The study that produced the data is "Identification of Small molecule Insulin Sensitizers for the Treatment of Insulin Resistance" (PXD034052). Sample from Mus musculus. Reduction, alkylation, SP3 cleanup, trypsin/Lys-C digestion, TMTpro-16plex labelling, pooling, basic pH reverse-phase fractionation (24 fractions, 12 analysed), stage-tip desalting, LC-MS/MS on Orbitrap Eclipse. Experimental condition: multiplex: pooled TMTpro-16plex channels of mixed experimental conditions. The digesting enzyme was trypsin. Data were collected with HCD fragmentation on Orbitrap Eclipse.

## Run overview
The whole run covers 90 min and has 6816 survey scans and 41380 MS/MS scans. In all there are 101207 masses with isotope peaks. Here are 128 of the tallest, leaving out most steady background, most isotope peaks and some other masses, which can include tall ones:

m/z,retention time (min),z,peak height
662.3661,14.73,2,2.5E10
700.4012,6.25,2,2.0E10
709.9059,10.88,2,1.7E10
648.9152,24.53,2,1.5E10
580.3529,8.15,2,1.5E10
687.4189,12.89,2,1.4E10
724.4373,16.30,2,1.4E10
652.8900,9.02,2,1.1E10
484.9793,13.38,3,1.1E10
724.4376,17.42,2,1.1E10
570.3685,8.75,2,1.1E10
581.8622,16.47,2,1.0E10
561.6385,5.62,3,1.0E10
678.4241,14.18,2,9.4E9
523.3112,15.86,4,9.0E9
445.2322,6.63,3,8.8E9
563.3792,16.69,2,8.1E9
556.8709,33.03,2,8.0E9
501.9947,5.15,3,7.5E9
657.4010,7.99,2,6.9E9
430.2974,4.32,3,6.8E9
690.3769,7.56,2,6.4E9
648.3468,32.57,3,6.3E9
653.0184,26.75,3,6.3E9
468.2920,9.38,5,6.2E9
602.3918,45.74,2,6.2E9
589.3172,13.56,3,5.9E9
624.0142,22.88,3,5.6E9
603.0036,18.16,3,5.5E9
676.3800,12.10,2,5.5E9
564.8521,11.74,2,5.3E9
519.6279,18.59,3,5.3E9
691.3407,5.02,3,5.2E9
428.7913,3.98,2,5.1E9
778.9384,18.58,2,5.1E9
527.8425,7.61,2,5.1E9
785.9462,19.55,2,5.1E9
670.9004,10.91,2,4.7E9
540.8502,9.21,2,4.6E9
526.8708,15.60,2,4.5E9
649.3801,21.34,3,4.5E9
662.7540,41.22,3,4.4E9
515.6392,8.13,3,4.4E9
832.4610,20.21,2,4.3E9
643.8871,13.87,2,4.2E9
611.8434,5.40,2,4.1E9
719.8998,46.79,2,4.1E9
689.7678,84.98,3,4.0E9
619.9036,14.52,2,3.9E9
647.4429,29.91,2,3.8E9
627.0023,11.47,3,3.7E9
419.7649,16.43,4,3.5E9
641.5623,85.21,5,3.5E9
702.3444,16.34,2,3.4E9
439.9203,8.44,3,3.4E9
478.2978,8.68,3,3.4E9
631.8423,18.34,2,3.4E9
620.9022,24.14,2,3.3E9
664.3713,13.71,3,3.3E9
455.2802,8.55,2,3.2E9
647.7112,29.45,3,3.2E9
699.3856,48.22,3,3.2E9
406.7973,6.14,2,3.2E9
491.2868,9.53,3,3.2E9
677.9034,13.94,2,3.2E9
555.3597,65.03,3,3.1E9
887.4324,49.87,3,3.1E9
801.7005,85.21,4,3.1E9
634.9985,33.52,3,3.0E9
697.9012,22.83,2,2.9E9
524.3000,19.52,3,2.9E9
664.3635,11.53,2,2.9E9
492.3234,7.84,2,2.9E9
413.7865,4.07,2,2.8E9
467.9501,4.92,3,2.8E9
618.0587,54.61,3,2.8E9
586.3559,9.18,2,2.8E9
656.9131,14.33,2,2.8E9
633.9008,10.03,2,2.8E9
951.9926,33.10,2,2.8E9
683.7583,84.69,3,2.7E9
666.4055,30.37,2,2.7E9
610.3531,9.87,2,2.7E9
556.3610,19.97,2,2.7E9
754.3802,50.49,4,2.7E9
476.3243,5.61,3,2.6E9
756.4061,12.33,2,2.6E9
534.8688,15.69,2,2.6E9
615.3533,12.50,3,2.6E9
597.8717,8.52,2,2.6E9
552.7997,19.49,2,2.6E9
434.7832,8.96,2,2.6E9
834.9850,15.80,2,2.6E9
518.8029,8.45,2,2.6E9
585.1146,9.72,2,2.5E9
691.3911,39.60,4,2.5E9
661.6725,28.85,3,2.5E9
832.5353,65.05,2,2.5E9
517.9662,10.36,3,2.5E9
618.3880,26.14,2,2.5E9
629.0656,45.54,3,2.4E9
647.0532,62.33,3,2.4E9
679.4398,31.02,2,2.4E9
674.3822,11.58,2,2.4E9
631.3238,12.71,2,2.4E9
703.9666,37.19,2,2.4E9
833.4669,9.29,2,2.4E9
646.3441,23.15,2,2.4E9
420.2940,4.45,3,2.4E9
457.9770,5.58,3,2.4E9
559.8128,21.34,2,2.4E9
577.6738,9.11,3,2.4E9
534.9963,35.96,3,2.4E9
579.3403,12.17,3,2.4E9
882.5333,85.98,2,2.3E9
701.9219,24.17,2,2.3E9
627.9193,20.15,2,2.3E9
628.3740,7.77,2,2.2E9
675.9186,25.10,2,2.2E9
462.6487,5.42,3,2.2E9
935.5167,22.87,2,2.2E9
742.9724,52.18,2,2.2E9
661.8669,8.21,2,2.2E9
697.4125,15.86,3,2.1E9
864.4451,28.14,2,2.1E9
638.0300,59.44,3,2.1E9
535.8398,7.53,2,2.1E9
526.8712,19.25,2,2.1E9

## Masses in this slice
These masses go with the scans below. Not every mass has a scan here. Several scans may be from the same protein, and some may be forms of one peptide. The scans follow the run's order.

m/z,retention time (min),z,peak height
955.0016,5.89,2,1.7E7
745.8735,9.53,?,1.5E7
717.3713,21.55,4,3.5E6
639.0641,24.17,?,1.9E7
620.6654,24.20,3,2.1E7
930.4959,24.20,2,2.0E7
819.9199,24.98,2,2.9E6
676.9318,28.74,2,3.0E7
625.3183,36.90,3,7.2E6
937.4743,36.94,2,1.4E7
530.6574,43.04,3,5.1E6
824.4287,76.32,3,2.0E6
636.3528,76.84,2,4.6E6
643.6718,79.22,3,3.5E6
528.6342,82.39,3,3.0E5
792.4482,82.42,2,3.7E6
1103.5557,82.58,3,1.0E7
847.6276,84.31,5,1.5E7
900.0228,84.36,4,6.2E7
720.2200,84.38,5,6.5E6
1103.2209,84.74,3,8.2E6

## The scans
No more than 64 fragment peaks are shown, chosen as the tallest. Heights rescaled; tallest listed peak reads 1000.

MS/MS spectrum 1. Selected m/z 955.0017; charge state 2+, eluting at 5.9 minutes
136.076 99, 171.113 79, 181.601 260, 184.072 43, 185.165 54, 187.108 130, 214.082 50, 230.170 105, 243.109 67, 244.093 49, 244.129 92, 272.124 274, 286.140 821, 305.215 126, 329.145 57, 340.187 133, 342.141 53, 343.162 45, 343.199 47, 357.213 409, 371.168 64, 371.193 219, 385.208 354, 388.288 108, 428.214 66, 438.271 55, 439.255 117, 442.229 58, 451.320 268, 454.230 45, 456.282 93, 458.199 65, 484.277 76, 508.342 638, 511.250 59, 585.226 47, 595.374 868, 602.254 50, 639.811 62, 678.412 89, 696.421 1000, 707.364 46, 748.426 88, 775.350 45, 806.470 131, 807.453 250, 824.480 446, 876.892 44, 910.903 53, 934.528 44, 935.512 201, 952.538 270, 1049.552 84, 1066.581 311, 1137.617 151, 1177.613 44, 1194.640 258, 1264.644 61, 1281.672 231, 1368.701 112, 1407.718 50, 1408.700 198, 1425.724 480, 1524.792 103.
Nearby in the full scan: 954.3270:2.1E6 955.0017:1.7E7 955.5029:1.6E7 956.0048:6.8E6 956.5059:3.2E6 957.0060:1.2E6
Suggested sequence: IGDVVGSSGANQQTSGK[TMTpro] - 0.99
From: Phospholipase A-2-activating protein (Plaa, P27612)
Peak labels: 171.113 b2; 243.109 int. NQ; 244.129 int. VGS; 272.124 int. GDV; 286.140 b3; 305.215 whole tag; 343.199 int. VVGS; 357.213 a4; 371.168 int. NQQ; 371.193 int. GDVV; 385.208 b4; 451.320 y1; 456.282 a5; 484.277 b5; 508.342 y2; 595.374 y3; 678.412 y4-H2O; 696.421 y4; 806.470 y5-H2O; 807.453 y5-NH3; 824.480 y5; 934.528 y6-H2O; 935.512 y6-NH3; 952.538 y6; 1049.552 y7-NH3; 1066.581 y7; 1137.617 y8; 1177.613 y9-NH3; 1194.640 y9; 1264.644 y10-NH3; 1281.672 y10; 1368.701 y11; 1407.718 y12-H2O; 1408.700 y12-NH3; 1425.724 y12; 1524.792 y13

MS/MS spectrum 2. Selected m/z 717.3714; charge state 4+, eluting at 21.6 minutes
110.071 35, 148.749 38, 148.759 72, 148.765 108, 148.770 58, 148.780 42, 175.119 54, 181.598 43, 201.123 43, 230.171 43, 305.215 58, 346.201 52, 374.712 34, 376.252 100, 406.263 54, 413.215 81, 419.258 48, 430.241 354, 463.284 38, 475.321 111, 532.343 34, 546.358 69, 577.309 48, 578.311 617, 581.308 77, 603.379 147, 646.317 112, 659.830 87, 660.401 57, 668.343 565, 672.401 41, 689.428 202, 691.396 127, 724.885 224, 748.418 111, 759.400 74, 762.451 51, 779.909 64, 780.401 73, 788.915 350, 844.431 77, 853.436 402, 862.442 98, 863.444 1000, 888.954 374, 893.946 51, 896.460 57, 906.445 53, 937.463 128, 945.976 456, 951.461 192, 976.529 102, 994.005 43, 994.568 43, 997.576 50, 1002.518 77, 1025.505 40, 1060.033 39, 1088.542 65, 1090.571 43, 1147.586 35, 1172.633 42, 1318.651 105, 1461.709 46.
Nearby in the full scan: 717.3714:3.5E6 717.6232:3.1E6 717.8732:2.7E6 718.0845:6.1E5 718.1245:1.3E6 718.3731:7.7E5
Suggested sequence: [TMTpro]-TGDLGDINAEQLPGREHLSEPGTR - 0.99
From: Phospholipase A-2-activating protein (Plaa, P27612)
Peak labels: 110.071 imm H; 175.119 y1; 201.123 int. LS; 305.215 whole tag; 406.263 b1; 413.215 y4-NH3; 430.241 y4; 463.284 b2; 578.311 b3; 646.317 y6; 659.830 y12-NH3²⁺; 668.343 y12²⁺; 691.396 b4; 724.885 y13²⁺; 748.418 b5; 759.400 y7; 779.909 y14-H2O²⁺; 780.401 y14-NH3²⁺; 788.915 y14²⁺; 844.431 y15-H2O²⁺; 853.436 y15²⁺; 863.444 b6; 888.954 y16²⁺; 896.460 y8; 937.463 y17-NH3²⁺; 945.976 y17²⁺; 976.529 b7; 994.005 y18-NH3²⁺; 1002.518 y18²⁺; 1025.505 y9; 1060.033 y19²⁺; 1088.542 y20²⁺; 1090.571 b8; 1318.651 y12-NH3

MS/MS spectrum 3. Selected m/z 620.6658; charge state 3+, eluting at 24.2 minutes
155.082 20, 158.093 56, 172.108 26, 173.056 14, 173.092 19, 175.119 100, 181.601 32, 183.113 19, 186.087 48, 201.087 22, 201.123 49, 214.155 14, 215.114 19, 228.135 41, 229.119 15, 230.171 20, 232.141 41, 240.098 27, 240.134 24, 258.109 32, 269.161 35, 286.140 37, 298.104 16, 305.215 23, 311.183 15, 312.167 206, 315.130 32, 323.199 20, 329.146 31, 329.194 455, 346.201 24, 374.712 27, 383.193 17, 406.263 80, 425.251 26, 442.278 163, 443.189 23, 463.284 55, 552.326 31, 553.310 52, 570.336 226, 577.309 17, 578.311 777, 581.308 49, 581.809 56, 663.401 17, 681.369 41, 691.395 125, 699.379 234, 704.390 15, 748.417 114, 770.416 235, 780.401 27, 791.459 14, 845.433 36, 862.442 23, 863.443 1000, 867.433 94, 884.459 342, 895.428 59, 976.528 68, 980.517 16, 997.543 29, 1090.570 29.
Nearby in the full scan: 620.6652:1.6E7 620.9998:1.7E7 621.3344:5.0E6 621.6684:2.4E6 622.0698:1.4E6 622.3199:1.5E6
Compared with scan 2, this peptide measures about 1006.48 Da lighter. The peaks in common include scan 2's b2, b3, b4, b5, b6, b7, b8 and y1.
Suggested sequence: [TMTpro]-TGDLGDINAEQLPGR - 0.99
From: Phospholipase A-2-activating protein (Plaa, P27612)
Peak labels: 155.082 int. PG; 158.093 y1-NH3; 173.056 int. GD; 173.092 int. AE-CO; 175.119 y1; 186.087 int. NA; 201.087 int. AE; 201.123 int. DL-CO; 215.114 y2-NH3; 228.135 int. IN; 229.119 int. DL; 232.141 y2; 240.098 int. EQ-H2O; 258.109 int. EQ; 286.140 int. GDL; 305.215 whole tag; 311.183 y3-H2O; 312.167 y3-NH3; 315.130 int. NAE; 329.146 int. AEQ; 329.194 y3; 406.263 b1; 425.251 y4-NH3; 442.278 y4; 443.189 int. NAEQ; 463.284 b2; 553.310 y5-NH3; 570.336 y5; 578.311 b3; 663.401 a4; 681.369 y6-H2O; 691.395 b4; 699.379 y6; 748.417 b5; 770.416 y7; 845.433 b6-H2O; 863.443 b6; 867.433 y8-NH3; 884.459 y8; 976.528 b7; 980.517 y9-NH3; 997.543 y9; 1090.570 b8

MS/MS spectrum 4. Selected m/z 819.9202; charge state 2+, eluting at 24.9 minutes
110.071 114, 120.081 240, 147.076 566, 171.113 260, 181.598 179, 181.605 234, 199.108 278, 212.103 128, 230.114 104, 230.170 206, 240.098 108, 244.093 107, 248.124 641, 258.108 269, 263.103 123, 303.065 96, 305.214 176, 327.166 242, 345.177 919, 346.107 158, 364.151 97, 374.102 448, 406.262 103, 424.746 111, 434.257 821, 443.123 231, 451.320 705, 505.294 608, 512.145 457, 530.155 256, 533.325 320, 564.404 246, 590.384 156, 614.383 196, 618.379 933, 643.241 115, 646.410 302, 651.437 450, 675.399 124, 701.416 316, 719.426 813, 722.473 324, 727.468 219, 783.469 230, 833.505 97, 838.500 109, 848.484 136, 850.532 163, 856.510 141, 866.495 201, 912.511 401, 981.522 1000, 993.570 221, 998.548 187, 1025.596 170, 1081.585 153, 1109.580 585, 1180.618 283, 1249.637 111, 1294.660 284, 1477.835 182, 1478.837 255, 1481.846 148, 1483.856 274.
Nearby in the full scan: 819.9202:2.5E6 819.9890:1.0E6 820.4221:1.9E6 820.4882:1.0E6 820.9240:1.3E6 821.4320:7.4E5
Suggested sequence: [TMTpro]-EALTFDQANPTQ - 0.99
From: Phospholipase A-2-activating protein (Plaa, P27612)
Peak labels: 120.081 imm F; 147.076 y1; 171.113 int. PT-CO; 199.108 int. PT; 212.103 int. NP; 230.114 y2-H2O; 244.093 int. DQ; 248.124 y2; 263.103 int. FD; 305.214 whole tag; 327.166 y3-H2O; 345.177 y3; 364.151 int. TFD; 406.262 a1; 434.257 b1; 505.294 b2; 590.384 a3; 618.379 b3; 701.416 b4-H2O; 719.426 b4; 838.500 a5; 848.484 b5-H2O; 866.495 b5; 981.522 b6; 1081.585 a7; 1109.580 b7; 1180.618 b8; 1294.660 b9

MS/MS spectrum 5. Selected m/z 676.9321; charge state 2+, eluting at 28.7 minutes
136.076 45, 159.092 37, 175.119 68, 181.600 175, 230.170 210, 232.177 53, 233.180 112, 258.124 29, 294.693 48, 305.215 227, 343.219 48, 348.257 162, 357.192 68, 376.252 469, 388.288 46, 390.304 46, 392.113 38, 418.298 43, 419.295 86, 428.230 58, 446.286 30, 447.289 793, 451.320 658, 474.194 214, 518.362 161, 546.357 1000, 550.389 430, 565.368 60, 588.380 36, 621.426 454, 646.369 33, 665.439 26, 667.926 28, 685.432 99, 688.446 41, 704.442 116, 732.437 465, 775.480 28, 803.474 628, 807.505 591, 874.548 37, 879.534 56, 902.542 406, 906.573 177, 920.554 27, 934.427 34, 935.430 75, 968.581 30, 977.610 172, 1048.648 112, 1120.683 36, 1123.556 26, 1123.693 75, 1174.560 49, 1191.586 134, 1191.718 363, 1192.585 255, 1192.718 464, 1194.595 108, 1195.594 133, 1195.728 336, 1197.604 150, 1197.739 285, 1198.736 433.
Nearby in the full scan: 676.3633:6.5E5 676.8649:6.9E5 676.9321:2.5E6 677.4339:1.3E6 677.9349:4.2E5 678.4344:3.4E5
Suggested sequence: [TMTpro]-AAVWAVK[TMTpro] - 0.99
From: Phospholipase A-2-activating protein (Plaa, P27612)
Peak labels: 159.092 imm W; 258.124 int. WA; 305.215 whole tag; 348.257 a1; 357.192 int. AVW; 376.252 b1; 419.295 a2; 428.230 int. AVWA; 447.289 b2; 451.320 y1; 518.362 a3; 546.357 b3; 550.389 y2; 621.426 y3; 667.926 precursor-H2O²⁺; 704.442 a4; 732.437 b4; 775.480 a5; 803.474 b5; 807.505 y4; 874.548 a6; 902.542 b6; 906.573 y5; 977.610 y6

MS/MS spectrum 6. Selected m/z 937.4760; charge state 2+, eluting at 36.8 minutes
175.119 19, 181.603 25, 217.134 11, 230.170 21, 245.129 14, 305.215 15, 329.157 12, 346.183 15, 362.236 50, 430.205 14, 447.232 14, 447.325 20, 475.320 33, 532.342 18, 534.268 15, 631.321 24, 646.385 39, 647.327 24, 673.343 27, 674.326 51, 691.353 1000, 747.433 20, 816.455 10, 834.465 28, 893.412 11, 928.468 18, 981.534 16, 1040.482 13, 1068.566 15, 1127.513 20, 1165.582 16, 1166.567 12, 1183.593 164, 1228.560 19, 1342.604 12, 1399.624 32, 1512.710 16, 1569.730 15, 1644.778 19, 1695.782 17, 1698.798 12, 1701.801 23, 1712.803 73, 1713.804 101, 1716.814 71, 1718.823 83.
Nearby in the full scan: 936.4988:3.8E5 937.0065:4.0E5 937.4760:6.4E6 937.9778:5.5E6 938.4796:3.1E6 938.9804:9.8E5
Suggested sequence: [TMTpro]-GLGNTSFSDPFTGGGR - 0.99
From: Phospholipase A-2-activating protein (Plaa, P27612)
Peak labels: 175.119 y1; 217.134 int. PF-CO; 245.129 int. PF; 305.215 whole tag; 329.157 y4-NH3; 346.183 y4; 362.236 b1; 430.205 y5-NH3; 447.232 y5; 447.325 a2; 475.320 b2; 532.342 b3; 646.385 b4; 673.343 y7-H2O; 674.326 y7-NH3; 691.353 y7; 747.433 b5; 816.455 b6-H2O; 834.465 b6; 893.412 y9; 928.468 precursor-H2O²⁺; 981.534 b7; 1040.482 y10; 1068.566 b8; 1127.513 y11; 1165.582 b9-H2O; 1166.567 b9-NH3; 1183.593 b9; 1228.560 y12; 1342.604 y13; 1399.624 y14; 1512.710 y15

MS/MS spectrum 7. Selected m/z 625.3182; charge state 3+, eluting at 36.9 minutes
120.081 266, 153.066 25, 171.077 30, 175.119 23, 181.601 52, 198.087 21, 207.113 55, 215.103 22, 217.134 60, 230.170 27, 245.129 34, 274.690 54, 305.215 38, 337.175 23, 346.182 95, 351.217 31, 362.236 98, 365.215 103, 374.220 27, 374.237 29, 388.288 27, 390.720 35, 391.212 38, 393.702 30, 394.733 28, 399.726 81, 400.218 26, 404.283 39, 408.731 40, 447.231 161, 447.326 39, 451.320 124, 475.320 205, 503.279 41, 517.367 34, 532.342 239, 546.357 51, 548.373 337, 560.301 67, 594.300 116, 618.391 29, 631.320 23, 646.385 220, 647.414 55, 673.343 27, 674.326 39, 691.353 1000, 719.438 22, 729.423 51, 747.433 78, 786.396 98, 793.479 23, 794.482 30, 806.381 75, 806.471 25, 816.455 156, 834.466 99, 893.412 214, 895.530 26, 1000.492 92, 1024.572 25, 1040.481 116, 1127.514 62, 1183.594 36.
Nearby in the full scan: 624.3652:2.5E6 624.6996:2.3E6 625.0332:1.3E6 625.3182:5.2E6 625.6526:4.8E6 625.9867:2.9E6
The same neutral mass as scan 6, in a different charge state and at about the same time. The peaks in common include that scan's b9, y1, y4, y5, y7, y9, y10 and y11.
Suggested sequence: [TMTpro]-GLGNTSFSDPFTGGGR - 0.99
From: Phospholipase A-2-activating protein (Plaa, P27612)
Peak labels: 120.081 imm F; 175.119 y1; 217.134 int. PF-CO; 245.129 int. PF; 305.215 whole tag; 337.175 y7-H2O²⁺; 346.182 y4; 362.236 b1; 447.231 y5; 447.326 a2; 475.320 b2; 532.342 b3; 594.300 y6; 618.391 a4; 646.385 b4; 673.343 y7-H2O; 674.326 y7-NH3; 691.353 y7; 719.438 a5; 729.423 b5-H2O; 747.433 b5; 806.381 y8; 806.471 a6; 816.455 b6-H2O; 834.466 b6; 893.412 y9; 1040.481 y10; 1127.514 y11; 1183.594 b9

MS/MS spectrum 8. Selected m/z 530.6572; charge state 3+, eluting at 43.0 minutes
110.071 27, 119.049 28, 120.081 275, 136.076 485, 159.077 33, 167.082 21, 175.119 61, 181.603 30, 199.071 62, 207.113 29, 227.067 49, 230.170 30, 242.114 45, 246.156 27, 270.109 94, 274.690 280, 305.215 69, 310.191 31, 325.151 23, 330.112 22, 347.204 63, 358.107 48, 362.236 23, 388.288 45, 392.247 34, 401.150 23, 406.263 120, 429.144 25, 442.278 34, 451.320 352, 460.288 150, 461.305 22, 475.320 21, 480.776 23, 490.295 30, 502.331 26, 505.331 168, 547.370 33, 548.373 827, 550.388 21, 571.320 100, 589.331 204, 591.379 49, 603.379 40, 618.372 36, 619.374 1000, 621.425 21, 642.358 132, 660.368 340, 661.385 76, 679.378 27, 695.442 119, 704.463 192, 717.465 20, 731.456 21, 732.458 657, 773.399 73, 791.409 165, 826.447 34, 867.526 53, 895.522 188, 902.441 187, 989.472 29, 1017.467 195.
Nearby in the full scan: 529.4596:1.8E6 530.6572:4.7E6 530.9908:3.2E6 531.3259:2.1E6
Suggested sequence: [TMTpro]-TVNIYFPK[TMTpro] - 0.99
From: Phospholipase A-2-activating protein (Plaa, P27612)
Peak labels: 120.081 imm F; 136.076 imm Y; 274.690 y2²⁺; 305.215 whole tag; 406.263 b1; 451.320 y1; 505.331 b2; 548.373 y2; 591.379 a3; 619.374 b3; 695.442 y3; 704.463 a4; 732.458 b4; 867.526 a5; 895.522 b5

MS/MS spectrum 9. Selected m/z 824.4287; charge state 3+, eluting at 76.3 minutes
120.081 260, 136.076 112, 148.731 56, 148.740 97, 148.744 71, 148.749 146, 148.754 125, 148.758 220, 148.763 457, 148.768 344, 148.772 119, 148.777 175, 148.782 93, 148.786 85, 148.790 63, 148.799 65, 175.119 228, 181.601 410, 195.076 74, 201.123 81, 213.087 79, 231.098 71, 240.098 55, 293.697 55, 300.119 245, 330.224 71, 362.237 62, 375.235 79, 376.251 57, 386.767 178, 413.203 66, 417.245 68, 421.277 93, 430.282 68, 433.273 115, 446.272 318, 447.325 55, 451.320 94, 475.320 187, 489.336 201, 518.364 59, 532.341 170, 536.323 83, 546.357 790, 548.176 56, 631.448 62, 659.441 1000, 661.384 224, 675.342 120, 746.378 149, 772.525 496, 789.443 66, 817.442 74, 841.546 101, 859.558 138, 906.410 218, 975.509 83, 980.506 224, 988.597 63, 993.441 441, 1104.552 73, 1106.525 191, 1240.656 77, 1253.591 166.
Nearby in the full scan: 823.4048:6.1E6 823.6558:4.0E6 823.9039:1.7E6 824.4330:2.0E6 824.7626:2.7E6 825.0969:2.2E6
Suggested sequence: [TMTpro]-GLAILSETEFLSC[Carbamidomethyl]ANDASIR - 0.99
From: Phospholipase A-2-activating protein (Plaa, P27612)
Peak labels: 120.081 imm F; 175.119 y1; 201.123 int. LS; 213.087 int. ET-H2O; 231.098 int. ET; 362.237 b1; 375.235 y3; 446.272 y4; 447.325 a2; 475.320 b2; 518.364 a3; 546.357 b3; 631.448 a4; 659.441 b4; 675.342 y6; 746.378 y7; 772.525 b5; 841.546 b6-H2O; 859.558 b6; 906.410 y8; 988.597 b7; 993.441 y9; 1106.525 y10; 1253.591 y11

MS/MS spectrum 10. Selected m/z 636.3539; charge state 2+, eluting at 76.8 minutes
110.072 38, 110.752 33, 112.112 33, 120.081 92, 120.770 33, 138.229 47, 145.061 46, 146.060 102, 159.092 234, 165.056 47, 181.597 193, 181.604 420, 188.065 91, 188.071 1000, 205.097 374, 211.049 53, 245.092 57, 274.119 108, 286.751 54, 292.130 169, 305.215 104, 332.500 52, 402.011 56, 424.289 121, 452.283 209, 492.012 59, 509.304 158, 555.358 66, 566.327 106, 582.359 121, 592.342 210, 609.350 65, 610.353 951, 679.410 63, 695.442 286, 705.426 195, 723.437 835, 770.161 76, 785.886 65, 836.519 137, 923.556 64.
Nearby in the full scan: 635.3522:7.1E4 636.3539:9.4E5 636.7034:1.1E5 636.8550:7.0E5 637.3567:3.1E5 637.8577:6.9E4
Suggested sequence: [TMTpro]-FGTLLSGSW - 0.99
From: Phospholipase A-2-activating protein (Plaa, P27612)
Peak labels: 120.081 imm F; 145.061 int. SG; 159.092 imm W; 205.097 y1; 274.119 y2-H2O; 292.130 y2; 305.215 whole tag; 424.289 a1; 452.283 b1; 509.304 b2; 582.359 a3; 592.342 b3-H2O; 610.353 b3; 695.442 a4; 705.426 b4-H2O; 723.437 b4; 836.519 b5; 923.556 b6

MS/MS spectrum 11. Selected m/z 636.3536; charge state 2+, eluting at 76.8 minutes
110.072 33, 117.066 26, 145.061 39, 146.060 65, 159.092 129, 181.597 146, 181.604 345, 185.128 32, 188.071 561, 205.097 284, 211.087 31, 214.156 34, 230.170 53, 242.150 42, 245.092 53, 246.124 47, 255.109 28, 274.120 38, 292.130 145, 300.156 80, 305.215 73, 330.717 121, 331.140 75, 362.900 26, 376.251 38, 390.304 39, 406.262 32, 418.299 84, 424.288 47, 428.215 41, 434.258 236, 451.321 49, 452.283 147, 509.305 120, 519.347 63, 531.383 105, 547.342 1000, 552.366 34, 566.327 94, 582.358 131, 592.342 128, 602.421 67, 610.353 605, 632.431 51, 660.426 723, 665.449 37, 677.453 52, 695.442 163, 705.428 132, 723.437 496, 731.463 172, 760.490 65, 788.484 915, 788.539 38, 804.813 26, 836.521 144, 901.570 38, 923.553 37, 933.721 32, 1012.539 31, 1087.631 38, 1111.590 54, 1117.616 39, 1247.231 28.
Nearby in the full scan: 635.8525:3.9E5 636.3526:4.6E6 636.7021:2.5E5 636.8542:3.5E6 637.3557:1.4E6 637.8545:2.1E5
The same precursor as scan 10 and at about the same time. Recurring here: that scan's b1, b2, b3, b4, b5, b6, y1 and y2.
Suggested sequence: [TMTpro]-FGTLLSGSW - 0.99
From: Phospholipase A-2-activating protein (Plaa, P27612)
Peak labels: 159.092 imm W; 205.097 y1; 274.120 y2-H2O; 292.130 y2; 305.215 whole tag; 331.140 y3-H2O; 424.288 a1; 452.283 b1; 509.305 b2; 582.358 a3; 592.342 b3-H2O; 610.353 b3; 695.442 a4; 705.428 b4-H2O; 723.437 b4; 836.521 b5; 923.553 b6

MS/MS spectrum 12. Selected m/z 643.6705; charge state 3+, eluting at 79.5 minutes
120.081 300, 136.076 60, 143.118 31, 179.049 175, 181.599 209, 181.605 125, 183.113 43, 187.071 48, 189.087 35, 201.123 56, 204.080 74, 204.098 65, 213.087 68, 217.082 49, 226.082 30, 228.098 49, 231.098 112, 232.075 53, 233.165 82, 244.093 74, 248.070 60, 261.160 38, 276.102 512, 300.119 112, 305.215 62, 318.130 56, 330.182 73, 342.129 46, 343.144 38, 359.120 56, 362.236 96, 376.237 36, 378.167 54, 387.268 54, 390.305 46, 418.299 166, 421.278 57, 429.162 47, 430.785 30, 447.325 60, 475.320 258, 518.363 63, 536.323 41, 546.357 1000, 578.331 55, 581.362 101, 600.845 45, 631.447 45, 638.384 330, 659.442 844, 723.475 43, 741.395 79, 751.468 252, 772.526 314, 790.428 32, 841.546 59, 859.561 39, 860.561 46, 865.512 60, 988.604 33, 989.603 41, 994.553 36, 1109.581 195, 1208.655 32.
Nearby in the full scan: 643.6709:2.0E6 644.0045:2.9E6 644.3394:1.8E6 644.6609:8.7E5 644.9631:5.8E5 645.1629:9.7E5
Against scan 9, this peptide measures about 542.27 Da lighter. Recurring here: that scan's b1, b2, b3, b4, b5, b6 and b7. Shifted by that mass: scan 9's y7 to 204.098 (y2 here).
Suggested sequence: [TMTpro]-GLAILSETEFLSC[Carbamidomethyl]AN - 0.99
From: Phospholipase A-2-activating protein (Plaa, P27612)
Peak labels: 120.081 imm F; 183.113 int. LS-H2O; 187.071 y2-NH3; 189.087 int. SE-CO; 201.123 int. LS; 204.080 int. C[Carbamidomethyl]A-CO; 204.098 y2; 213.087 int. ET-H2O; 217.082 int. SE; 231.098 int. ET; 232.075 int. C[Carbamidomethyl]A; 233.165 int. FL-CO; 248.070 int. SC[Carbamidomethyl]; 261.160 int. FL; 300.119 int. SET-H2O; 305.215 whole tag; 318.130 int. SET; 362.236 b1; 378.167 int. TEF; 447.325 a2; 475.320 b2; 518.363 a3; 546.357 b3; 631.447 a4; 659.442 b4; 772.526 b5; 841.546 b6-H2O; 859.561 b6; 988.604 b7

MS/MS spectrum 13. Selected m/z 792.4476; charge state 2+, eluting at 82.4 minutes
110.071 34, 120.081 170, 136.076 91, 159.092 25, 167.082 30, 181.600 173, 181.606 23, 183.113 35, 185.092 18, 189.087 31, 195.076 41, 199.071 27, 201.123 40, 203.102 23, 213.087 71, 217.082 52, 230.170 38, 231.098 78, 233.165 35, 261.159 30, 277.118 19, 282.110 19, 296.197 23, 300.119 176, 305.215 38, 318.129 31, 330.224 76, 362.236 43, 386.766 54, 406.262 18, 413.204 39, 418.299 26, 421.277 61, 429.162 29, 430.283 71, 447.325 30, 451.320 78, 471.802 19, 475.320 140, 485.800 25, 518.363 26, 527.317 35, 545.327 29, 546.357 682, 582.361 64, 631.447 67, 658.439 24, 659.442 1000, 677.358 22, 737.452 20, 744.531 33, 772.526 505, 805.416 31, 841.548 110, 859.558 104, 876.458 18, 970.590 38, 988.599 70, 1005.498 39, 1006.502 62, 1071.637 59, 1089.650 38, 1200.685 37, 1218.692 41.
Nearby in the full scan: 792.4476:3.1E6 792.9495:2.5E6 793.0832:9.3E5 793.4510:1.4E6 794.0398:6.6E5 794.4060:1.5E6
Against scan 12, the neutral mass is about 345.11 Da lighter. The peaks in common include that scan's b1, b2, b3, b4, b5, b6 and b7.
Suggested sequence: [TMTpro]-GLAILSETEFLS - 0.99
From: Phospholipase A-2-activating protein (Plaa, P27612)
Peak labels: 120.081 imm F; 189.087 int. SE-CO; 199.071 int. SE-H2O; 201.123 y2-H2O; 203.102 int. ET-CO; 213.087 int. ET-H2O; 217.082 int. SE; 231.098 int. ET; 233.165 int. FL-CO; 261.159 int. FL; 277.118 int. EF; 300.119 int. SET-H2O; 305.215 whole tag; 318.129 int. SET; 362.236 b1; 447.325 a2; 475.320 b2; 518.363 a3; 546.357 b3; 631.447 a4; 659.442 b4; 744.531 a5; 772.526 b5; 841.548 b6-H2O; 859.558 b6; 970.590 b7-H2O; 988.599 b7; 1071.637 b8-H2O; 1089.650 b8; 1200.685 b9-H2O; 1218.692 b9

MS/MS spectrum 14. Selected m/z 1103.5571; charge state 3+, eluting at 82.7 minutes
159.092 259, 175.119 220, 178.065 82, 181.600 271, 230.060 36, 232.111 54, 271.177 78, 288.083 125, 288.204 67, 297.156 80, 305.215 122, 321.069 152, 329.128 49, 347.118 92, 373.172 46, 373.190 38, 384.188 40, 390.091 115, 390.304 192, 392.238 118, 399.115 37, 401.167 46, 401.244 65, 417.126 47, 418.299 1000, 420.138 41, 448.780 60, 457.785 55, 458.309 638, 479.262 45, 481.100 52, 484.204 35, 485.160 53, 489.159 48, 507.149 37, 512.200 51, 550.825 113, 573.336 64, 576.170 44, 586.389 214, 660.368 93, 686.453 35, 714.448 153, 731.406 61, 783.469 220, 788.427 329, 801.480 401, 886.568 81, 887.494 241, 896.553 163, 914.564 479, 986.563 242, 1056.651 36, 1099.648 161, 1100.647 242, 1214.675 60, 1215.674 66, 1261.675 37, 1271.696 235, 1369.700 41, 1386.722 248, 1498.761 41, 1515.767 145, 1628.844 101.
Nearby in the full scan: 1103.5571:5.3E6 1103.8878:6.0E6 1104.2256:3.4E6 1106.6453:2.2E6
Suggested sequence: [TMTpro]-LPAQSIWC[Carbamidomethyl]C[Carbamidomethyl]C[Carbamidomethyl]VLEN[Deamidated]GDIVVGASDGIIR selected as M+1 - 0.90
From: Phospholipase A-2-activating protein (Plaa, P27612)
Peak labels: 159.092 imm W; 175.119 y1; 271.177 y2-NH3; 288.083 int. N[Deamidated]GD; 288.204 y2; 297.156 int. PAQ; 305.215 whole tag; 321.069 int. C[Carbamidomethyl]C[Carbamidomethyl]; 347.118 int. WC[Carbamidomethyl]; 373.172 int. SDGI; 373.190 int. C[Carbamidomethyl]VL; 384.188 int. PAQS; 390.304 a1; 401.167 int. N[Deamidated]GDI; 417.126 int. EN[Deamidated]GD; 418.299 b1; 420.138 int. C[Carbamidomethyl]C[Carbamidomethyl]V; 458.309 y4; 481.100 int. C[Carbamidomethyl]C[Carbamidomethyl]C[Carbamidomethyl]; 507.149 int. WC[Carbamidomethyl]C[Carbamidomethyl]; 573.336 y5; 586.389 b3; 660.368 y6; 686.453 a4; 714.448 b4; 731.406 y7; 783.469 b5-H2O; 788.427 y8; 801.480 b5; 886.568 a6; 887.494 y9; 896.553 b6-H2O; 914.564 b6; 986.563 y10; 1099.648 y11; 1100.647 b7; 1214.675 y12; 1215.674 y12 13C; 1271.696 y13; 1369.700 y14-NH3; 1386.722 y14; 1515.767 y15; 1628.844 y16

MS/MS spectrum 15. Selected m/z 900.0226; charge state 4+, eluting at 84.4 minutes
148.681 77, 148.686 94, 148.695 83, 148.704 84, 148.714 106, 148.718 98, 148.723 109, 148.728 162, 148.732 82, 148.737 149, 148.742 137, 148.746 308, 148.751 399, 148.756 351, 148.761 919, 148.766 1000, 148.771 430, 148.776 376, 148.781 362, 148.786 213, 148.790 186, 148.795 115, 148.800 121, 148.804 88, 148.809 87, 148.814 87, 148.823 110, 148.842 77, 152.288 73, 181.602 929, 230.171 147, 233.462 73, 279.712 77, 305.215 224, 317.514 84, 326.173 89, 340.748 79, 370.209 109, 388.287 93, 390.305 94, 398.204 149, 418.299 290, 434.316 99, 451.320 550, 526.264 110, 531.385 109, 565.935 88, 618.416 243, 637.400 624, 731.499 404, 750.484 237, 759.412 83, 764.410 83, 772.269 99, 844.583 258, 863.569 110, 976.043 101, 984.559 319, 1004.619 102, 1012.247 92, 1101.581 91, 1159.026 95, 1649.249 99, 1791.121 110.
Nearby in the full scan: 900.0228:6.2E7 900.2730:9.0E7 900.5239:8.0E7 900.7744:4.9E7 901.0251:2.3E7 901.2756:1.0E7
Suggested sequence: [TMTpro]-ILSLIC[Carbamidomethyl]NNSSEK[TMTpro]PTAQQLQILWK[TMTpro] - 0.99
From: Phospholipase A-2-activating protein (Plaa, P27612)
Peak labels: 305.215 whole tag; 370.209 int. QQL; 390.305 a1; 398.204 int. PTAQ; 418.299 b1; 451.320 y1; 526.264 int. PTAQQ; 531.385 b2; 618.416 b3; 637.400 y2; 731.499 b4; 750.484 y3; 844.583 b5; 863.569 y4; 976.043 b12-NH3²⁺; 984.559 b12²⁺; 1004.619 b6

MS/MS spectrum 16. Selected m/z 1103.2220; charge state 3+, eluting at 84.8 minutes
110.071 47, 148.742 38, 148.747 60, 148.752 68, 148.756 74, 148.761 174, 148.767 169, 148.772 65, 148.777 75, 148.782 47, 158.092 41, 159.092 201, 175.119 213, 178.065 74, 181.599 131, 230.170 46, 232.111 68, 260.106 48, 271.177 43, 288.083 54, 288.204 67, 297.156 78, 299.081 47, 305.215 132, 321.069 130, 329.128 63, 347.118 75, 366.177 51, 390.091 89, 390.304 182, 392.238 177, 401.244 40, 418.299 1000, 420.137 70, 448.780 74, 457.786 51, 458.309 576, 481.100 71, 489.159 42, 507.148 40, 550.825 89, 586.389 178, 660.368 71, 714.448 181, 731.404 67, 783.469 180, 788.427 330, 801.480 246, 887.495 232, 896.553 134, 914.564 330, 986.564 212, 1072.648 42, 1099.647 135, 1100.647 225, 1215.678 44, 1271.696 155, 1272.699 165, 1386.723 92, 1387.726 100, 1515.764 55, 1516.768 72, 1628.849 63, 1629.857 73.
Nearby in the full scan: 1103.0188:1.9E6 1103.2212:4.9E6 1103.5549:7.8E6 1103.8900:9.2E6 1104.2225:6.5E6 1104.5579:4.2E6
Suggested sequence: [TMTpro]-LPAQSIWC[Carbamidomethyl]C[Carbamidomethyl]C[Carbamidomethyl]VLEN[Deamidated]GDIVVGASDGIIR - 0.90
From: Phospholipase A-2-activating protein (Plaa, P27612)
Peak labels: 158.092 y1-NH3; 159.092 imm W; 175.119 y1; 232.111 int. C[Carbamidomethyl]V-CO; 260.106 int. C[Carbamidomethyl]V; 271.177 y2-NH3; 288.083 int. N[Deamidated]GD; 288.204 y2; 297.156 int. PAQ; 305.215 whole tag; 321.069 int. C[Carbamidomethyl]C[Carbamidomethyl]; 347.118 int. WC[Carbamidomethyl]; 390.304 a1; 418.299 b1; 420.137 int. C[Carbamidomethyl]C[Carbamidomethyl]V; 458.309 y4; 481.100 int. C[Carbamidomethyl]C[Carbamidomethyl]C[Carbamidomethyl]; 507.148 int. WC[Carbamidomethyl]C[Carbamidomethyl]; 586.389 b3; 660.368 y6; 714.448 b4; 731.404 y7; 783.469 b5-H2O; 788.427 y8; 801.480 b5; 887.495 y9; 896.553 b6-H2O; 914.564 b6; 986.564 y10; 1072.648 a7; 1099.647 y11; 1100.647 b7; 1271.696 y13; 1272.699 y13 13C; 1386.723 y14; 1387.726 y14 13C; 1515.764 y15; 1516.768 y15 13C; 1628.849 y16; 1629.857 y16 13C

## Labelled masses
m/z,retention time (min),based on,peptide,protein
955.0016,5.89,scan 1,IGDVVGSSGANQQTSGK[TMTpro],Plaa
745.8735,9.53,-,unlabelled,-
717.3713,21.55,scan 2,[TMTpro]-TGDLGDINAEQLPGREHLSEPGTR,Plaa
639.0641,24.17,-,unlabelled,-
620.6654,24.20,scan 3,[TMTpro]-TGDLGDINAEQLPGR,Plaa
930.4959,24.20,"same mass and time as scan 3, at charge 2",[TMTpro]-TGDLGDINAEQLPGR,Plaa
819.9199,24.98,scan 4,[TMTpro]-EALTFDQANPTQ,Plaa
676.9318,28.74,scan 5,[TMTpro]-AAVWAVK[TMTpro],Plaa
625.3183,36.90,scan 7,[TMTpro]-GLGNTSFSDPFTGGGR,Plaa
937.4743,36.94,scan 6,[TMTpro]-GLGNTSFSDPFTGGGR,Plaa
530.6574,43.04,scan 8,[TMTpro]-TVNIYFPK[TMTpro],Plaa
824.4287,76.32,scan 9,[TMTpro]-GLAILSETEFLSC[Carbamidomethyl]ANDASIR,Plaa
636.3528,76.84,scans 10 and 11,[TMTpro]-FGTLLSGSW,Plaa
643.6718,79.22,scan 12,[TMTpro]-GLAILSETEFLSC[Carbamidomethyl]AN,Plaa
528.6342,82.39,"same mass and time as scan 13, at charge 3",[TMTpro]-GLAILSETEFLS,Plaa
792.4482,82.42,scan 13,[TMTpro]-GLAILSETEFLS,Plaa
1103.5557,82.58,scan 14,[TMTpro]-LPAQSIWC[Carbamidomethyl]C[Carbamidomethyl]C[Carbamidomethyl]VLEN[Deamidated]GDIVVGASDGIIR selected as M+1,Plaa
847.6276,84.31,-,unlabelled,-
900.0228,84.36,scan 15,[TMTpro]-ILSLIC[Carbamidomethyl]NNSSEK[TMTpro]PTAQQLQILWK[TMTpro],Plaa
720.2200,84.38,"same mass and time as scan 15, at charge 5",[TMTpro]-ILSLIC[Carbamidomethyl]NNSSEK[TMTpro]PTAQQLQILWK[TMTpro],Plaa
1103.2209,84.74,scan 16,[TMTpro]-LPAQSIWC[Carbamidomethyl]C[Carbamidomethyl]C[Carbamidomethyl]VLEN[Deamidated]GDIVVGASDGIIR,Plaa

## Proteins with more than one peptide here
- Scans 1, 2, 3, 4, 5, 6, 7, 8, 9, 10, 11, 12, 13, 14, 15 and 16: 13 peptides of Phospholipase A-2-activating protein (Plaa, P27612). These scans cover residues 123-131, 152-158, 196-215, 269-295, 326-349, 377-393, 461-476, 530-537, 539-550 and 579-601 of its 794 residues.